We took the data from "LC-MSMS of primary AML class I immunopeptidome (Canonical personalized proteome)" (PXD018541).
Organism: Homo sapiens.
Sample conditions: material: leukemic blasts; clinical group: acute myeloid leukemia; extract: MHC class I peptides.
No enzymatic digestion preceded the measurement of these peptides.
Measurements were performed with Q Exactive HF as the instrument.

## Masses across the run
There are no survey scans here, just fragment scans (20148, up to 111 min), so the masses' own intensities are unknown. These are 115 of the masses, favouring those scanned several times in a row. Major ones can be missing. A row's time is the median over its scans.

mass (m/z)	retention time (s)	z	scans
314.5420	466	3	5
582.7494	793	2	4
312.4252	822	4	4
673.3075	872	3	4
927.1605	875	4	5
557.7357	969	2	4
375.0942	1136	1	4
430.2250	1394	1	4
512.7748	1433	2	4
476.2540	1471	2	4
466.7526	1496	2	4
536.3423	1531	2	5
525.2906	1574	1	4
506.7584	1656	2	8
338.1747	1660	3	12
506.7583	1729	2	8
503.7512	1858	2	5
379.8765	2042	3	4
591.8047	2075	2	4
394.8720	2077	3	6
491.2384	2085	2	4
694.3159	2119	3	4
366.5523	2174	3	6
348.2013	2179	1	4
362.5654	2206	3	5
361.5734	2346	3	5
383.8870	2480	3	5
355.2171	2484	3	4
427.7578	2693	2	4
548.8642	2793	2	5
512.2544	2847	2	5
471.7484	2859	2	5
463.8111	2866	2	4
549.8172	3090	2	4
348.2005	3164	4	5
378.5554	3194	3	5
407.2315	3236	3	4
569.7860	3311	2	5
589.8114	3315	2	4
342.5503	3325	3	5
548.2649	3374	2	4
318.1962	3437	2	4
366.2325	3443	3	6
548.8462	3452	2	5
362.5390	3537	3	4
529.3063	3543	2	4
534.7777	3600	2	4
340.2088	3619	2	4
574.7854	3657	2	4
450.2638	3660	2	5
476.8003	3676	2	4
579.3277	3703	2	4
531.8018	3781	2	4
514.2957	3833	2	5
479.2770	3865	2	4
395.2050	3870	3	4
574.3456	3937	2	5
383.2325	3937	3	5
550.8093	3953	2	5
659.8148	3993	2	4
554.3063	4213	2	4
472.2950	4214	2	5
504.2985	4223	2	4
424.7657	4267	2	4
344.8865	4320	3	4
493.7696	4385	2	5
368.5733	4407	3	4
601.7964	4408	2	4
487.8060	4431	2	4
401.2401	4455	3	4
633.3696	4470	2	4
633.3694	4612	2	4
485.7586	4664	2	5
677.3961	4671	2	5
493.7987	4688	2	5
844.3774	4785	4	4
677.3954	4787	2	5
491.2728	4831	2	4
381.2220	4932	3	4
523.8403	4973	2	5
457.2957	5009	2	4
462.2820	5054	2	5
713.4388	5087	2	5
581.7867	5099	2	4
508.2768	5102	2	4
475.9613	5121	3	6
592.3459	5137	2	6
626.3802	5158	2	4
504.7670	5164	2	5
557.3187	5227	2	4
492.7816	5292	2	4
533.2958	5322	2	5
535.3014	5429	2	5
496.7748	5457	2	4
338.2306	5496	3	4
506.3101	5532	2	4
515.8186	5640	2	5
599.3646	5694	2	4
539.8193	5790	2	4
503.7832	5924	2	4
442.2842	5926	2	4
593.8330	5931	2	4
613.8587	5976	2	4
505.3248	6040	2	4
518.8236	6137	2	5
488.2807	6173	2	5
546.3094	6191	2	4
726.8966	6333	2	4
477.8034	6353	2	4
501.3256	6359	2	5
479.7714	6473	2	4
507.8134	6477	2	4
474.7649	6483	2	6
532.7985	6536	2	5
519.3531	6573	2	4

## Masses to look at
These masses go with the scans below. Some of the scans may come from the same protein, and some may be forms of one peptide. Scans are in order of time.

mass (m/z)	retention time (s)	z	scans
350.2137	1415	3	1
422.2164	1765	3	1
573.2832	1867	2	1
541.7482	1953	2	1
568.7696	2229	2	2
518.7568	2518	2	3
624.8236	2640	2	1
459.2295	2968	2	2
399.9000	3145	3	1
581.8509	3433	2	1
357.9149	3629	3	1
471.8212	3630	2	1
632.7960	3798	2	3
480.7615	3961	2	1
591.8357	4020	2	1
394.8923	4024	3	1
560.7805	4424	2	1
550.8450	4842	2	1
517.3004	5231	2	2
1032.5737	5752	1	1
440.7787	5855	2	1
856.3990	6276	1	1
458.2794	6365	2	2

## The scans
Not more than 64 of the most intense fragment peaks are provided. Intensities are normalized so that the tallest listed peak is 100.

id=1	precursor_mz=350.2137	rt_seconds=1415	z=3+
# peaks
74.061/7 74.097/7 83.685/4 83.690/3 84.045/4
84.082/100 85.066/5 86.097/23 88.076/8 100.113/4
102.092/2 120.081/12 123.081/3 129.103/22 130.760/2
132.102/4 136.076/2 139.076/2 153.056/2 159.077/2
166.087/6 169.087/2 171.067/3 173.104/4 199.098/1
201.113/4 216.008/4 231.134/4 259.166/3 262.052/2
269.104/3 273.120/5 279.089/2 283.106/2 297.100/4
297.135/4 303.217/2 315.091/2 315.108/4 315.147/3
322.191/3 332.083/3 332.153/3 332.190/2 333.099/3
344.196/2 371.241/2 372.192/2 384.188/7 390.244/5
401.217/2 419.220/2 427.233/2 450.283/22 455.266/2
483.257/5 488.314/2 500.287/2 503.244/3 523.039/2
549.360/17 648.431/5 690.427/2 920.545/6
Putative IDs:
1. KTGNVVKRF	confident, 99%
Assignments: T immonium (74.06); K-NH3 immonium (84.08); F immonium (120.08); y1 (166.09); b4++ (201.11); int(TGN) (273.12); y2 (322.19); int(TGNV) (372.19); b4-NH3 (384.19); b4 (401.22); y3 (450.28); b5-NH3 (483.26); b5 (500.29); y4 (549.36); y5 (648.43); y8 (920.55)

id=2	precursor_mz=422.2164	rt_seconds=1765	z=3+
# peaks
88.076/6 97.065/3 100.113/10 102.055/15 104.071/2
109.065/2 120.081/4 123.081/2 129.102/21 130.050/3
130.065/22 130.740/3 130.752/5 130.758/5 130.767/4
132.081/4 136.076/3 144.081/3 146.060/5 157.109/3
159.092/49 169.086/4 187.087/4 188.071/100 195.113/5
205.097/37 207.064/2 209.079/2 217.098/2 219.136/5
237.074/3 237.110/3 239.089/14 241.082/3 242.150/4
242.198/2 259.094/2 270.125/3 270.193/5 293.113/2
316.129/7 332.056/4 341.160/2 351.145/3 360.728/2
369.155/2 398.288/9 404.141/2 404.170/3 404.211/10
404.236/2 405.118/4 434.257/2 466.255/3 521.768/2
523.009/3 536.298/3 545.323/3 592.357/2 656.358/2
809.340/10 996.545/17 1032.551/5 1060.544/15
Putative IDs:
1. RLKM(ox)KEEEW	confident, 99%
Assignments: E immonium (102.06); W immonium (159.09); y1-H2O (187.09); y1 (205.10); a2 (242.20); b2 (270.19); y2-H2O (316.13); b3 (398.29); int(KM(ox)K) (404.24); b7++ (466.26); b8-H2O++ (521.77); b4 (545.32); b8-CH4SO (996.55); a8 (1032.55); b8 (1060.54)

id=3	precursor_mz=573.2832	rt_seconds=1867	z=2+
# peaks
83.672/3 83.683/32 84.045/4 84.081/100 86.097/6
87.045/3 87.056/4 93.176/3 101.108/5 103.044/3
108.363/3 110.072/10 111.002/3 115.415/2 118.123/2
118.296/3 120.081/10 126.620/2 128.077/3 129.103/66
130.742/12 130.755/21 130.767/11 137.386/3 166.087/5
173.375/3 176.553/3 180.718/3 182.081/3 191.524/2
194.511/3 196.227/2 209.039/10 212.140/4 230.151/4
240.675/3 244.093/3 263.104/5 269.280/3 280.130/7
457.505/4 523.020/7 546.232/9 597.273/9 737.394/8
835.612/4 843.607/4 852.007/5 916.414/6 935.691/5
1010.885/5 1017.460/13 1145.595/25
Putative IDs:
1. KTLEQHENF	confident, 99%
Assignments: E-H2O immonium (84.05); K-NH3 immonium (84.08); L/I immonium (86.10); N immonium (87.06); a1 (101.11); H immonium (110.07); F immonium (120.08); y1 (166.09); b2-H2O (212.14); b2 (230.15); y2-NH3 (263.10); y2 (280.13); y4 (546.23); b6 (737.39); y7 (916.41); y8 (1017.46)

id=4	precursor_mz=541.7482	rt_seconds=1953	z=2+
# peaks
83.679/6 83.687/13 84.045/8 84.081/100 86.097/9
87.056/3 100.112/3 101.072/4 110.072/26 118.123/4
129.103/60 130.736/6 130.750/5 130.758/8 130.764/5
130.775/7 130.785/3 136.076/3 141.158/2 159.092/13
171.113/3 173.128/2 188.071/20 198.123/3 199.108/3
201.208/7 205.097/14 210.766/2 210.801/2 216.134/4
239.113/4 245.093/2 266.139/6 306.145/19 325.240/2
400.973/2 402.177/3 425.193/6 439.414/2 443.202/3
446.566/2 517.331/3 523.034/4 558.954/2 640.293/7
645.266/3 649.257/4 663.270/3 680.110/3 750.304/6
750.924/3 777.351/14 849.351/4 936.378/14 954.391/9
Putative IDs:
1. KSSSSYHTW	confident, 99%
Assignments: K-NH3 immonium (84.08); H immonium (110.07); Y immonium (136.08); W immonium (159.09); b2-H2O (198.12); b2-NH3 (199.11); y1 (205.10); b2 (216.13); y2 (306.15); int(YHT) (402.18); y3-H2O (425.19); y3 (443.20); b6 (640.29); b7 (777.35); y7-H2O (849.35); y8-H2O (936.38); y8 (954.39)

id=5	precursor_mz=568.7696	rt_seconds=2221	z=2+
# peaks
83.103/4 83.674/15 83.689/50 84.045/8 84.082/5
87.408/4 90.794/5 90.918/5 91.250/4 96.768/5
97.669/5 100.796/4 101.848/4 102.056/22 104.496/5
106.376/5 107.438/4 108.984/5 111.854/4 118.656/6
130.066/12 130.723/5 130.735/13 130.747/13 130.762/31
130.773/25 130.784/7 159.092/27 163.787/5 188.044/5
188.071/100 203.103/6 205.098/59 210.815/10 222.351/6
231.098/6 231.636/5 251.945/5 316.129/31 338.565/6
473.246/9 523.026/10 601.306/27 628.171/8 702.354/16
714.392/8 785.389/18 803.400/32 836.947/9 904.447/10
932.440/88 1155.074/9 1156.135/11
Putative IDs:
1. RSTQQTTEW	confident, 99%
Assignments: E-H2O immonium (84.05); E immonium (102.06); W immonium (159.09); y1 (205.10); y2-H2O (316.13); b4 (473.25); b5 (601.31); b6 (702.35); b7-H2O (785.39); b7 (803.40); a8 (904.45); b8 (932.44)

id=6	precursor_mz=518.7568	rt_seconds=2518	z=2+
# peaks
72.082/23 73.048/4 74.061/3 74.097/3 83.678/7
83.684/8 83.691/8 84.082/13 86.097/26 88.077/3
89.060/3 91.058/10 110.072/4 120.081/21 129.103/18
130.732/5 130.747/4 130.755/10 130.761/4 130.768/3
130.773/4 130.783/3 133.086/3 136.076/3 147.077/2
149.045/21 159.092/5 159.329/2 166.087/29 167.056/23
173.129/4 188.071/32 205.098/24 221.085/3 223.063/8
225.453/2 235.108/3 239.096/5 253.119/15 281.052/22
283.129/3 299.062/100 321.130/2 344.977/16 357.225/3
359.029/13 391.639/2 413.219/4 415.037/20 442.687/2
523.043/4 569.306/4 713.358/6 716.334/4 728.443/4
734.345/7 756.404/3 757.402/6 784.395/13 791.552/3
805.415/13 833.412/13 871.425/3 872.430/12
Putative IDs:
1. LSRPDGSASF	confident, 99%
Assignments: L/I immonium (86.10); F immonium (120.08); y1 (166.09); a2 (173.13); y2-H2O (235.11); y2 (253.12); b3 (357.23); b5 (569.31); b7 (713.36); a8 (756.40); b8 (784.40); b9 (871.43)

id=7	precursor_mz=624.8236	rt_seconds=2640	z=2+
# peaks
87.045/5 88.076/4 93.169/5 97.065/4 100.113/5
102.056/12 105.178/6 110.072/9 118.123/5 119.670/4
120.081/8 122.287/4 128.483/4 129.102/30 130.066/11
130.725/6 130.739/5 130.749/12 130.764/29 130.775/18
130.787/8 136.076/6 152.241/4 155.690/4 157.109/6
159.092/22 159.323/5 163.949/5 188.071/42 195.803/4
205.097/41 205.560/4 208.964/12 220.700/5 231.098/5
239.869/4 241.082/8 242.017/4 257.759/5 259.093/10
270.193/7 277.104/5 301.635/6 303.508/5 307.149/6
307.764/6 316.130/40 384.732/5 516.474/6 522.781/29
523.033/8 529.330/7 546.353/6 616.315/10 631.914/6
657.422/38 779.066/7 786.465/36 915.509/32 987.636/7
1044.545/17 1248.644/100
Against scan 2, the neutral mass is about 15.99 Da lighter. Recurring here: scan 2's b2 and y1. Moved by the same mass: scan 2's b4 to 529.33, b8 to 1044.55.
Putative IDs:
1. RLKMKEEEW	confident, 99%
Assignments: E immonium (102.06); W immonium (159.09); y1 (205.10); b2 (270.19); y2-H2O (316.13); b6-H2O++ (384.73); b8++ (522.78); b4 (529.33); p-NH3++ (616.32); b5 (657.42); b6 (786.47); b7 (915.51); b8 (1044.55); p (1248.64)

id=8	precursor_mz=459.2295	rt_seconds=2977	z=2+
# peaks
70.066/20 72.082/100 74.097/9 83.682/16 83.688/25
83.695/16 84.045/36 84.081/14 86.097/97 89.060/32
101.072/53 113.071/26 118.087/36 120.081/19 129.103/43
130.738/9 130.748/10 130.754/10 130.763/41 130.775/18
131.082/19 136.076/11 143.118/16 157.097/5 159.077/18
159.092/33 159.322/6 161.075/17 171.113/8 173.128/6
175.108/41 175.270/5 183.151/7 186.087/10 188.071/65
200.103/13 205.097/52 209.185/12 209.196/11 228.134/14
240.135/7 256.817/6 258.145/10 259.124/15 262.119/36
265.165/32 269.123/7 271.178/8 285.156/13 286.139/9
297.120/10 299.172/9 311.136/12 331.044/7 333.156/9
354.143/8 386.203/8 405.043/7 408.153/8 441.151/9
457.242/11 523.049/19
Putative IDs:
1. SAVQAQAGW	confident, 99%
Assignments: V immonium (72.08); Q-NH3 immonium (84.05); Q immonium (101.07); a2 (131.08); b2 (159.08); W immonium (159.09); y1 (205.10); b3-H2O (240.14); b3 (258.15); y2 (262.12); int(AVQ) (299.17); y3 (333.16); b4 (386.20); b5 (457.24)

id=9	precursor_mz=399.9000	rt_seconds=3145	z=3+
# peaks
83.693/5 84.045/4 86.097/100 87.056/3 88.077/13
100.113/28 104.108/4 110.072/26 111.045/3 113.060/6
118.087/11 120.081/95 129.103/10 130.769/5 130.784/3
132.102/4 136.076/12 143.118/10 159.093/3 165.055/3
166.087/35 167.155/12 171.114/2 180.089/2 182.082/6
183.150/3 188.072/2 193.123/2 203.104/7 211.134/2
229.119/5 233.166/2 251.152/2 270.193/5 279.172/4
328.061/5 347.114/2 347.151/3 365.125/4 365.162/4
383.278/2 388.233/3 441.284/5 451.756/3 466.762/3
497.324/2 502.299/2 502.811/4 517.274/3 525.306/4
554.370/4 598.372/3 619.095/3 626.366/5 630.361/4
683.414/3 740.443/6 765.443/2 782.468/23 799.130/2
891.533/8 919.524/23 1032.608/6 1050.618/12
Putative IDs:
1. RIINERHLF	confident, 99%
Assignments: E-H2O immonium (84.05); L/I immonium (86.10); N immonium (87.06); H immonium (110.07); F immonium (120.08); y1 (166.09); int(HL) (251.15); b2 (270.19); y2 (279.17); b3 (383.28); b7-NH3++ (451.76); b4 (497.32); a5 (598.37); b5 (626.37); b6-NH3 (765.44); b6 (782.47); a7 (891.53); b7 (919.52); b8 (1032.61)

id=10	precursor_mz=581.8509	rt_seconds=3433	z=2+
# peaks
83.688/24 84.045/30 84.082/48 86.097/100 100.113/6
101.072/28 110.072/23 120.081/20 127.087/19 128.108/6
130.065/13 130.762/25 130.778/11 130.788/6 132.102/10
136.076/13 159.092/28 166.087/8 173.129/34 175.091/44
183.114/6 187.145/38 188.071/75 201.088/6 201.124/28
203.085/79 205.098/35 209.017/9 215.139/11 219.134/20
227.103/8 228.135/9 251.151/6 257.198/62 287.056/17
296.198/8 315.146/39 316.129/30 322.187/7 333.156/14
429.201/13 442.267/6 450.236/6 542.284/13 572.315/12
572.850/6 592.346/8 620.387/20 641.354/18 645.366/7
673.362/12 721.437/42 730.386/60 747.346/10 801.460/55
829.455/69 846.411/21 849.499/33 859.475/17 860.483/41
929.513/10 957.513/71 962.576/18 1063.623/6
Putative IDs:
1. VTLQTGIKRF	confident, 99%
Assignments: Q-NH3 immonium (84.05); K-NH3 immonium (84.08); L/I immonium (86.10); Q immonium (101.07); F immonium (120.08); y1 (166.09); a2 (173.13); b2-H2O (183.11); b2 (201.12); b3-H2O (296.20); y2 (322.19); b4 (442.27); p-H2O++ (572.85); y5 (620.39); y6 (721.44); y7 (849.50); y8 (962.58); y9 (1063.62)

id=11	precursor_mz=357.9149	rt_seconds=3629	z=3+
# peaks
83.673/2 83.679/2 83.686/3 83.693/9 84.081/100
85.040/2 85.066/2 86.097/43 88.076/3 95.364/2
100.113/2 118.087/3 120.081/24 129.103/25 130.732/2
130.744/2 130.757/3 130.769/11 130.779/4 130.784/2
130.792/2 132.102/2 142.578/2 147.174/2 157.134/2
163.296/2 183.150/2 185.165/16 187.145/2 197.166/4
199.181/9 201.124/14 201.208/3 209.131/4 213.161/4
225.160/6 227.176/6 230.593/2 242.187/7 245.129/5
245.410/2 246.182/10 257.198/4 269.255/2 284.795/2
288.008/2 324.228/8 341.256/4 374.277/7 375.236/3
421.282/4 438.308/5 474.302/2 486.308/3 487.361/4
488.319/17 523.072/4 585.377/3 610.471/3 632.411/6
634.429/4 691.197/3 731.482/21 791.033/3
Putative IDs:
1. KLVPFLKKV	confident, 99%
Assignments: K-NH3 immonium (84.08); L/I immonium (86.10); y1 (118.09); F immonium (120.08); b2-NH3 (225.16); b2 (242.19); y2 (246.18); b3-NH3 (324.23); b3 (341.26); y3 (374.28); b4-NH3 (421.28); b4 (438.31); int(PFLK) (486.31); y4 (487.36); b5 (585.38); y5 (634.43); y6 (731.48)

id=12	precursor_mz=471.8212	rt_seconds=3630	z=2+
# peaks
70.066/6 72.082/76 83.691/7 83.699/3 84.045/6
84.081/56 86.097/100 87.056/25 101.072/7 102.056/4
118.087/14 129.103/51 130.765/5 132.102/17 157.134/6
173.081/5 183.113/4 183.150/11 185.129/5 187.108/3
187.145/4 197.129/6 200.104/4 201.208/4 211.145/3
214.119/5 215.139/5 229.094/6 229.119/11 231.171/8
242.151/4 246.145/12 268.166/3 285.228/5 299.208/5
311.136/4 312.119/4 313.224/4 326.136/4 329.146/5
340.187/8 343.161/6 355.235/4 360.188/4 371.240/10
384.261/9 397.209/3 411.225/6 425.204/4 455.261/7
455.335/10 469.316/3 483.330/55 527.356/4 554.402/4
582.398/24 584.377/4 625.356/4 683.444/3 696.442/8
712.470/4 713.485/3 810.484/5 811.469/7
Putative IDs:
1. KTIAIGKVL	likely, 75%
Assignments: V immonium (72.08); K-NH3 immonium (84.08); L/I immonium (86.10); y1 (132.10); y2 (231.17); int(AIG) (242.15); int(IGK) (299.21); int(IAIG) (355.24); b5 (527.36); b6 (584.38); b7 (712.47); y7 (713.49)
Probably co-isolated: KLAAVVNNL (2+), giving y2 (246.15); b3 (313.22); y3 (360.19); b4 (384.26); b5 (483.33); b6 (582.40); b7 (696.44); b8 (810.48)

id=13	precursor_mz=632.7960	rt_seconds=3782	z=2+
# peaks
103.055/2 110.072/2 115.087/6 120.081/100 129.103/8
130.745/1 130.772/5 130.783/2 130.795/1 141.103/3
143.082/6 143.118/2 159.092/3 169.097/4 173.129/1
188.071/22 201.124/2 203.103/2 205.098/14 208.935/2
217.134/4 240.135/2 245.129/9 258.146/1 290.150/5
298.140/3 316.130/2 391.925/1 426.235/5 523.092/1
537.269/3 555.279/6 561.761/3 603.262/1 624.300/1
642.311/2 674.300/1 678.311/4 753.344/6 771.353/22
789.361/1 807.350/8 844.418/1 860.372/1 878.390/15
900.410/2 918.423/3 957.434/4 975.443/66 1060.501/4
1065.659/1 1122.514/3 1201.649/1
Putative IDs:
1. AAFPAEKESEW	confident, 99%
Assignments: a2 (115.09); F immonium (120.08); int(PA-CO) (141.10); b2 (143.08); W immonium (159.09); int(PA) (169.10); y1 (205.10); int(FP-CO) (217.13); int(EK-H2O) (240.14); int(FP) (245.13); int(EK) (258.15); b3 (290.15); int(PAE) (298.14); y2-H2O (316.13); int(PAEK) (426.24); int(PAEKE) (555.28); y9++ (561.76); int(PAEKES) (642.31); y5 (678.31); y6 (807.35); b8 (844.42); y7-H2O (860.37); y7 (878.39); y8-H2O (957.43); y8 (975.44); b10 (1060.50); y9 (1122.51)

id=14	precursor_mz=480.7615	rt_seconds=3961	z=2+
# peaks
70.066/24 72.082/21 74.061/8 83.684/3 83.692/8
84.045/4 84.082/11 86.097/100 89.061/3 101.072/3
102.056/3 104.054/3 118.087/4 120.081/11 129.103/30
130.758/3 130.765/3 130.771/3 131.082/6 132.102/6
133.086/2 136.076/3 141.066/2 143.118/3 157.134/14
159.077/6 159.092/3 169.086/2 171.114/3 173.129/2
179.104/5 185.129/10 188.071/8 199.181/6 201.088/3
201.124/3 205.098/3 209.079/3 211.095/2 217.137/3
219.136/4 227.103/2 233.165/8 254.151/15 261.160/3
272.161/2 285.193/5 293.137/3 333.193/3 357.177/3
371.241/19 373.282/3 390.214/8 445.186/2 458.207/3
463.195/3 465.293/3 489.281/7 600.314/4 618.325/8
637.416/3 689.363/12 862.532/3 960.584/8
Putative IDs:
1. GTIAEVGKW	confident, 99%
Assignments: V immonium (72.08); T immonium (74.06); E-H2O immonium (84.05); K-NH3 immonium (84.08); L/I immonium (86.10); E immonium (102.06); a2 (131.08); b2-H2O (141.07); int(IA-CO) (157.13); b2 (159.08); W immonium (159.09); int(IA) (185.13); int(AE) (201.09); y1 (205.10); b3-H2O (254.15); b3 (272.16); int(VGK) (285.19); y2 (333.19); int(AEVG) (357.18); y3 (390.21); y4 (489.28); y5-H2O (600.31); y5 (618.33); y6 (689.36)

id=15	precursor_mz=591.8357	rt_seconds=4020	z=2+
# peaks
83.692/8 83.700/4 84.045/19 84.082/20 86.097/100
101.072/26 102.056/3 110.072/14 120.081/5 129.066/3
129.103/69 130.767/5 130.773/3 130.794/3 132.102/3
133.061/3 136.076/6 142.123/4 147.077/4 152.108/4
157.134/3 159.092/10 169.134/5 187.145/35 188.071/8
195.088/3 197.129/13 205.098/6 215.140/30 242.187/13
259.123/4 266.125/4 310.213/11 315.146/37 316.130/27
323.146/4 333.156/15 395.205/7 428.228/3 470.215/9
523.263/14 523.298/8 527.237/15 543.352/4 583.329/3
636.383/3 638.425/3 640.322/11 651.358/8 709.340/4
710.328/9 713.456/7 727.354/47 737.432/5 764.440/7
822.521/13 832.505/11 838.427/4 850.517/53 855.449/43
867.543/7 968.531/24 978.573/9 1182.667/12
Putative IDs:
1. LTIKSIGHQW	confident, 99%
Assignments: Q-NH3 immonium (84.05); K-NH3 immonium (84.08); L/I immonium (86.10); Q immonium (101.07); H immonium (110.07); W immonium (159.09); a2 (187.15); int(GH) (195.09); b2-H2O (197.13); y1 (205.10); b2 (215.14); int(IK) (242.19); int(HQ) (266.13); b3-H2O (310.21); y2-H2O (315.15); y2-NH3 (316.13); int(GHQ) (323.15); y2 (333.16); int(SIGH) (395.21); y7++ (428.23); y3 (470.22); y4 (527.24); b5 (543.35); p-NH3++ (583.33); b6-H2O (638.43); y5 (640.32); y6-H2O (709.34); y6-NH3 (710.33); b7 (713.46); y6 (727.35); a8 (822.52); b8-H2O (832.51); y7-NH3 (838.43); b8 (850.52); y7 (855.45); y8 (968.53); b9 (978.57); p (1182.67)

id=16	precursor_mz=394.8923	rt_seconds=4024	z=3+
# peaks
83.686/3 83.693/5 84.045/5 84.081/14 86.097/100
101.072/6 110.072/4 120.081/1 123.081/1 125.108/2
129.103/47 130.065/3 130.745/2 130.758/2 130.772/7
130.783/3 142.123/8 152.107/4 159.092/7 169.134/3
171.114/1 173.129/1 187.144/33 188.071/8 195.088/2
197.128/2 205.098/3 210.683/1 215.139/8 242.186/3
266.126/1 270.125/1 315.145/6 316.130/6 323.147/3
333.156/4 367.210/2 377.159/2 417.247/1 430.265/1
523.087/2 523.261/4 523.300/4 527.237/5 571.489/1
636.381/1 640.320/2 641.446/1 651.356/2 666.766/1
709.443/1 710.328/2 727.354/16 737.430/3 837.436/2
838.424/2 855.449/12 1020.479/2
Same neutral mass as scan 15, at another charge and at about the same time. Shared peaks include scan 15's b2, y1, y2, y4, y5, y6 and y7.
Putative IDs:
1. LTIKSIGHQW	confident, 99%
Assignments: Q-NH3 immonium (84.05); K-NH3 immonium (84.08); L/I immonium (86.10); Q immonium (101.07); H immonium (110.07); W immonium (159.09); int(IG) (171.11); a2 (187.14); int(GH) (195.09); b2-H2O (197.13); y1 (205.10); b2 (215.14); int(IK) (242.19); int(HQ) (266.13); y2-H2O (315.15); y2-NH3 (316.13); int(GHQ) (323.15); y2 (333.16); b8-NH3++ (417.25); int(TIKS) (430.27); y4 (527.24); y5 (640.32); y6-NH3 (710.33); y6 (727.35); y7-H2O (837.44); y7-NH3 (838.42); y7 (855.45)

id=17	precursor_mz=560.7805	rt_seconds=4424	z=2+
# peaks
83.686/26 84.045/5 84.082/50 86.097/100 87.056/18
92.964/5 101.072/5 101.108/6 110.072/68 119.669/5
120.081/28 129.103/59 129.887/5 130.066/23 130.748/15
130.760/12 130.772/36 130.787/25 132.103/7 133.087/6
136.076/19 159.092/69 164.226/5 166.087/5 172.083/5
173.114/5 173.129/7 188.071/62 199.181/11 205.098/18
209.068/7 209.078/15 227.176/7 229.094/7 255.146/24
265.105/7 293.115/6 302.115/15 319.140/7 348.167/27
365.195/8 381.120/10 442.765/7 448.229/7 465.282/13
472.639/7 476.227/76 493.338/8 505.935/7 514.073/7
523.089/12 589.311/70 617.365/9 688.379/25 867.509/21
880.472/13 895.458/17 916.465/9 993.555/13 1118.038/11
Putative IDs:
1. (pyro)-QVHQIVNNW	confident, 99%
Assignments: a1 (84.05); L/I immonium (86.10); N immonium (87.06); Q immonium (101.07); H immonium (110.07); W immonium (159.09); y1 (205.10); int(NN) (229.09); y2-NH3 (302.12); y2 (319.14); b3 (348.17); int(VHQ) (365.20); a4 (448.23); b4 (476.23); b5 (589.31); b6 (688.38); b8 (916.47)

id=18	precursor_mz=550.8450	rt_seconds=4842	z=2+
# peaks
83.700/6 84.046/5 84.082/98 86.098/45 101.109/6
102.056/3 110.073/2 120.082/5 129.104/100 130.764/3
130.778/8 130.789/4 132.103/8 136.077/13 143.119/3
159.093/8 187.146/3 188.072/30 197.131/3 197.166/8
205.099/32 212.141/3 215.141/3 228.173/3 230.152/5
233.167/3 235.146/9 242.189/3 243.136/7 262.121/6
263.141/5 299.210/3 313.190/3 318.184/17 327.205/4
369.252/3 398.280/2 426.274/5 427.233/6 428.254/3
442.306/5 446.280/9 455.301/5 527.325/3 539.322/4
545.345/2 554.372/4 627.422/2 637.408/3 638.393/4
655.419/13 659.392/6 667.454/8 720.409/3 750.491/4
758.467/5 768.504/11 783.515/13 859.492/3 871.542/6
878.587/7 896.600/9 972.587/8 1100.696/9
Putative IDs:
1. KTLVNVKLW	confident, 99%
Assignments: K-NH3 immonium (84.08); L/I immonium (86.10); a1 (101.11); W immonium (159.09); y1 (205.10); b2-H2O (212.14); b2 (230.15); int(VNV) (313.19); y2 (318.18); int(LVN) (327.21); int(LVNV) (426.27); int(TLVN) (428.25); b4 (442.31); y3 (446.28); int(NVKL) (455.30); b5-NH3 (539.32); y4 (545.35); a6 (627.42); b6-H2O (637.41); b6-NH3 (638.39); b6 (655.42); y5 (659.39); y6 (758.47); b7 (783.52); y7 (871.54); b8-H2O (878.59); b8 (896.60); y8 (972.59); p (1100.70)

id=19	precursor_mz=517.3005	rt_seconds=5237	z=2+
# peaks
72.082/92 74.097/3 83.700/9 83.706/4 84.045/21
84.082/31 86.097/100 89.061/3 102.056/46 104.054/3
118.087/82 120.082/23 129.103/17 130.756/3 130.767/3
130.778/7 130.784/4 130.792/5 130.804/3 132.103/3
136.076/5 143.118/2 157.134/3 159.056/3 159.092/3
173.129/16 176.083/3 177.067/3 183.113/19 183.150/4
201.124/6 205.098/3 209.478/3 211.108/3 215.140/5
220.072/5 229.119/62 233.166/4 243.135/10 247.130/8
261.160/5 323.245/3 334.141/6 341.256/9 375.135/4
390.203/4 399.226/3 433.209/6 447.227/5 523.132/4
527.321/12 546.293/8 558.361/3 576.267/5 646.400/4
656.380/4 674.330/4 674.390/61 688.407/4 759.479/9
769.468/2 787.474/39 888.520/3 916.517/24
Putative IDs:
1. KLVGEFLEV	confident, 99%
Assignments: V immonium (72.08); E-H2O immonium (84.05); K-NH3 immonium (84.08); L/I immonium (86.10); E immonium (102.06); y1 (118.09); F immonium (120.08); int(LE-CO) (215.14); y2-H2O (229.12); int(FL-CO) (233.17); int(LE) (243.14); y2 (247.13); int(FL) (261.16); b3-H2O (323.25); int(GEF) (334.14); b3 (341.26); int(EFL) (390.20); int(LVGE) (399.23); int(VGEF) (433.21); int(GEFL) (447.23); b5 (527.32); b6-H2O (656.38); b6 (674.39); a7 (759.48); b7-H2O (769.47); b7 (787.47); a8 (888.52); b8 (916.52)

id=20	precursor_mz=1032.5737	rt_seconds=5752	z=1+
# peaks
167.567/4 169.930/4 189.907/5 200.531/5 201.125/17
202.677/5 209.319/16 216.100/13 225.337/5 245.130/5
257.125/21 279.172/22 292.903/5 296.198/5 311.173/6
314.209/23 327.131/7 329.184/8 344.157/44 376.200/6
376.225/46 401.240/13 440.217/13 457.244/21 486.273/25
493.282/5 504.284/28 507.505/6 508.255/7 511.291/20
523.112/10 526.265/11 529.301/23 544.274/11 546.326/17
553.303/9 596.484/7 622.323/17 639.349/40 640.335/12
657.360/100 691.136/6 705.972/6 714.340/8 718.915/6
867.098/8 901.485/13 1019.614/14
Putative IDs:
1. SLLSQQPFL	confident, 99%
Assignments: b2 (201.13); int(SQ) (216.10); int(PF) (245.13); int(QQ) (257.13); y2 (279.17); int(LSQ-H2O) (311.17); b3 (314.21); int(LSQ) (329.18); int(SQQ) (344.16); y3 (376.23); b4 (401.24); int(LSQQ) (457.24); y4-H2O (486.27); y4 (504.28); b5-H2O (511.29); b5 (529.30); b6-H2O (639.35); b6-NH3 (640.34); b6 (657.36); b8 (901.49)

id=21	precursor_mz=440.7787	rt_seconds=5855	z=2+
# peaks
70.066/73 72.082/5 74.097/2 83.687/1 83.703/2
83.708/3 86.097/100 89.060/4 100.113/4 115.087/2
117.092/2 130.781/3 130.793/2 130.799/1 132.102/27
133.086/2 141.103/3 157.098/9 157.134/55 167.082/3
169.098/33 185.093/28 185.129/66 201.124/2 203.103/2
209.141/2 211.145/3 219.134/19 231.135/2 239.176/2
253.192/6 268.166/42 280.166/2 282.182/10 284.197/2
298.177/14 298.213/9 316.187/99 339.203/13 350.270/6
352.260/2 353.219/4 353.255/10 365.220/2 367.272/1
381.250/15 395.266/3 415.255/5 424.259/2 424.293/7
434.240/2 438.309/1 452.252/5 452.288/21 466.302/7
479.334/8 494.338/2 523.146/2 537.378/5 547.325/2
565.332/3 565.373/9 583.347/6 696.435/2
Putative IDs:
1. ALLPAVPSL	confident, 99%
Assignments: P immonium (70.07); V immonium (72.08); L/I immonium (86.10); y1 (132.10); int(PA-CO) (141.10); int(PS-CO) (157.10); a2 (157.13); int(PS-H2O) (167.08); int(PA) (169.10); int(PS) (185.09); b2 (185.13); y2-H2O (201.12); int(LP) (211.15); y2 (219.13); int(PAV) (268.17); int(LPA) (282.18); y3-H2O (298.18); b3 (298.21); y3 (316.19); int(PAVP) (365.22); a4 (367.27); int(LPAV) (381.25); b4 (395.27); y4 (415.26); a5 (438.31); int(PAVPS) (452.25); b5 (466.30); a6 (537.38); y6-H2O (565.33); b6 (565.37); y6 (583.35); y7 (696.44)

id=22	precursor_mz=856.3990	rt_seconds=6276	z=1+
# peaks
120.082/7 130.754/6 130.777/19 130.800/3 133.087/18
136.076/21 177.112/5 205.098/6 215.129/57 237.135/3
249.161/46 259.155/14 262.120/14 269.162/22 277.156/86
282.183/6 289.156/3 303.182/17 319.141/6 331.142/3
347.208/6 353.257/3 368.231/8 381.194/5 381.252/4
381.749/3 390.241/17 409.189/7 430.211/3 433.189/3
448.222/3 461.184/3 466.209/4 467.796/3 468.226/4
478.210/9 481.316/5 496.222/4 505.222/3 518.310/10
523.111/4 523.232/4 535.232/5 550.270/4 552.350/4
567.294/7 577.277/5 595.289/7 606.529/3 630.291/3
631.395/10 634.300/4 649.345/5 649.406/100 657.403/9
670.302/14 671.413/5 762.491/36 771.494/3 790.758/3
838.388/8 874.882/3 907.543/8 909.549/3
Putative IDs:
1. VSFGGFGW	probable, 90%
Assignments: F immonium (120.08); y1 (205.10); y2 (262.12); y3 (409.19); b5-H2O (430.21); b5 (448.22); y4 (466.21); y5 (523.23); a6 (567.29); b6-H2O (577.28); b6 (595.29); b7-H2O (634.30); y6 (670.30); p-H2O (838.39)

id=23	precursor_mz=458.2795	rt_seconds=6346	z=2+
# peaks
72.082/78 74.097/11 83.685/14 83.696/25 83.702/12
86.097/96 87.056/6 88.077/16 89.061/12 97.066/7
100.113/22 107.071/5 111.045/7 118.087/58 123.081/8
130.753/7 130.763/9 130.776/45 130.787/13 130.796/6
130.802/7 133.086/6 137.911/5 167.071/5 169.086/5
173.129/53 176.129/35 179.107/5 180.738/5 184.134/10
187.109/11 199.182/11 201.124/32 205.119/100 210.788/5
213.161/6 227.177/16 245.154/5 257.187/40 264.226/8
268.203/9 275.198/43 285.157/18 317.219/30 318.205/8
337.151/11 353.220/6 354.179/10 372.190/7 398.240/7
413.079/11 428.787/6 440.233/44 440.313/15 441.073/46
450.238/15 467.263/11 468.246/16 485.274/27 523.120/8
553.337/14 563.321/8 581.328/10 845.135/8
Putative IDs:
1. SLGNLILSV	confident, 99%
Assignments: V immonium (72.08); L/I immonium (86.10); N immonium (87.06); y1 (118.09); a2 (173.13); y2-H2O (187.11); int(LI-CO) (199.18); b2 (201.12); y2 (205.12); int(LI) (227.18); int(LGN) (285.16); y3 (318.21); b4-H2O (354.18); b4 (372.19); int(LGNL) (398.24); b5-H2O (467.26); b5-NH3 (468.25); b5 (485.27); b6-NH3 (581.33)

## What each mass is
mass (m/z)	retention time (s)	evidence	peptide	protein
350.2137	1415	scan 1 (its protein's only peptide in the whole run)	KTGNVVKRF	WDR31 (rests on one peptide)
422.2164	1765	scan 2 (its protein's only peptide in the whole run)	RLKM(ox)KEEEW	SIN3A (rests on one peptide)
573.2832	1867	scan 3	KTLEQHENF	ANK1
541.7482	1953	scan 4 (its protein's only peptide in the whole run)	KSSSSYHTW	GEMIN5 (rests on one peptide)
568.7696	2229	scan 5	RSTQQTTEW	MED12
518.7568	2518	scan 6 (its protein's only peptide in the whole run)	LSRPDGSASF	EXOSC5 (rests on one peptide)
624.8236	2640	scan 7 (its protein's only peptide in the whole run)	RLKMKEEEW	SIN3A (rests on one peptide)
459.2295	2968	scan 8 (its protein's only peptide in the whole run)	SAVQAQAGW	FADS1 (rests on one peptide)
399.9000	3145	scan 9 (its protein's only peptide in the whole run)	RIINERHLF	TIPARP (rests on one peptide)
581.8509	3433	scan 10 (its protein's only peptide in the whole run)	VTLQTGIKRF	MTR (rests on one peptide)
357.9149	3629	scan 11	KLVPFLKKV	GSPT2 (or a close relative)
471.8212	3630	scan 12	KTIAIGKVL (uncertain)	GSPT2 (or a close relative), if the peptide is right
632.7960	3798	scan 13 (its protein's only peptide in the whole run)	AAFPAEKESEW	CPPED1 (rests on one peptide)
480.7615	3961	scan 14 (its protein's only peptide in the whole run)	GTIAEVGKW	AGL (rests on one peptide)
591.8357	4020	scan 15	LTIKSIGHQW	MT-CO2
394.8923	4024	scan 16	LTIKSIGHQW	MT-CO2
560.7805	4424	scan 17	(pyro)-QVHQIVNNW	MED12
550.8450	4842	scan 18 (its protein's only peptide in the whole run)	KTLVNVKLW	PRKG1 (rests on one peptide)
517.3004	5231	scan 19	KLVGEFLEV	KARS1
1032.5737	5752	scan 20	SLLSQQPFL	MED12 (or a close relative)
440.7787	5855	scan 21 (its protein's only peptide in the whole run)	ALLPAVPSL	WT1 (rests on one peptide)
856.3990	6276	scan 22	VSFGGFGW	RAP1GAP2
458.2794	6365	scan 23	SLGNLILSV	RAP1GAP2

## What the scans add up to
- Scans 5, 17 and 20: 3 peptides of Mediator of RNA polymerase II transcription subunit 12 (MED12, Q93074). These scans cover residues 1474-1482, 1506-1514 and 1549-1557 of its 2177 residues. 1 of the peptides could also come from a close relative.
- Scans 22 and 23: 2 peptides of Rap1 GTPase-activating protein 2 (RAP1GAP2, Q684P5). These scans cover residues 8-15 and 175-183 of its 730 residues.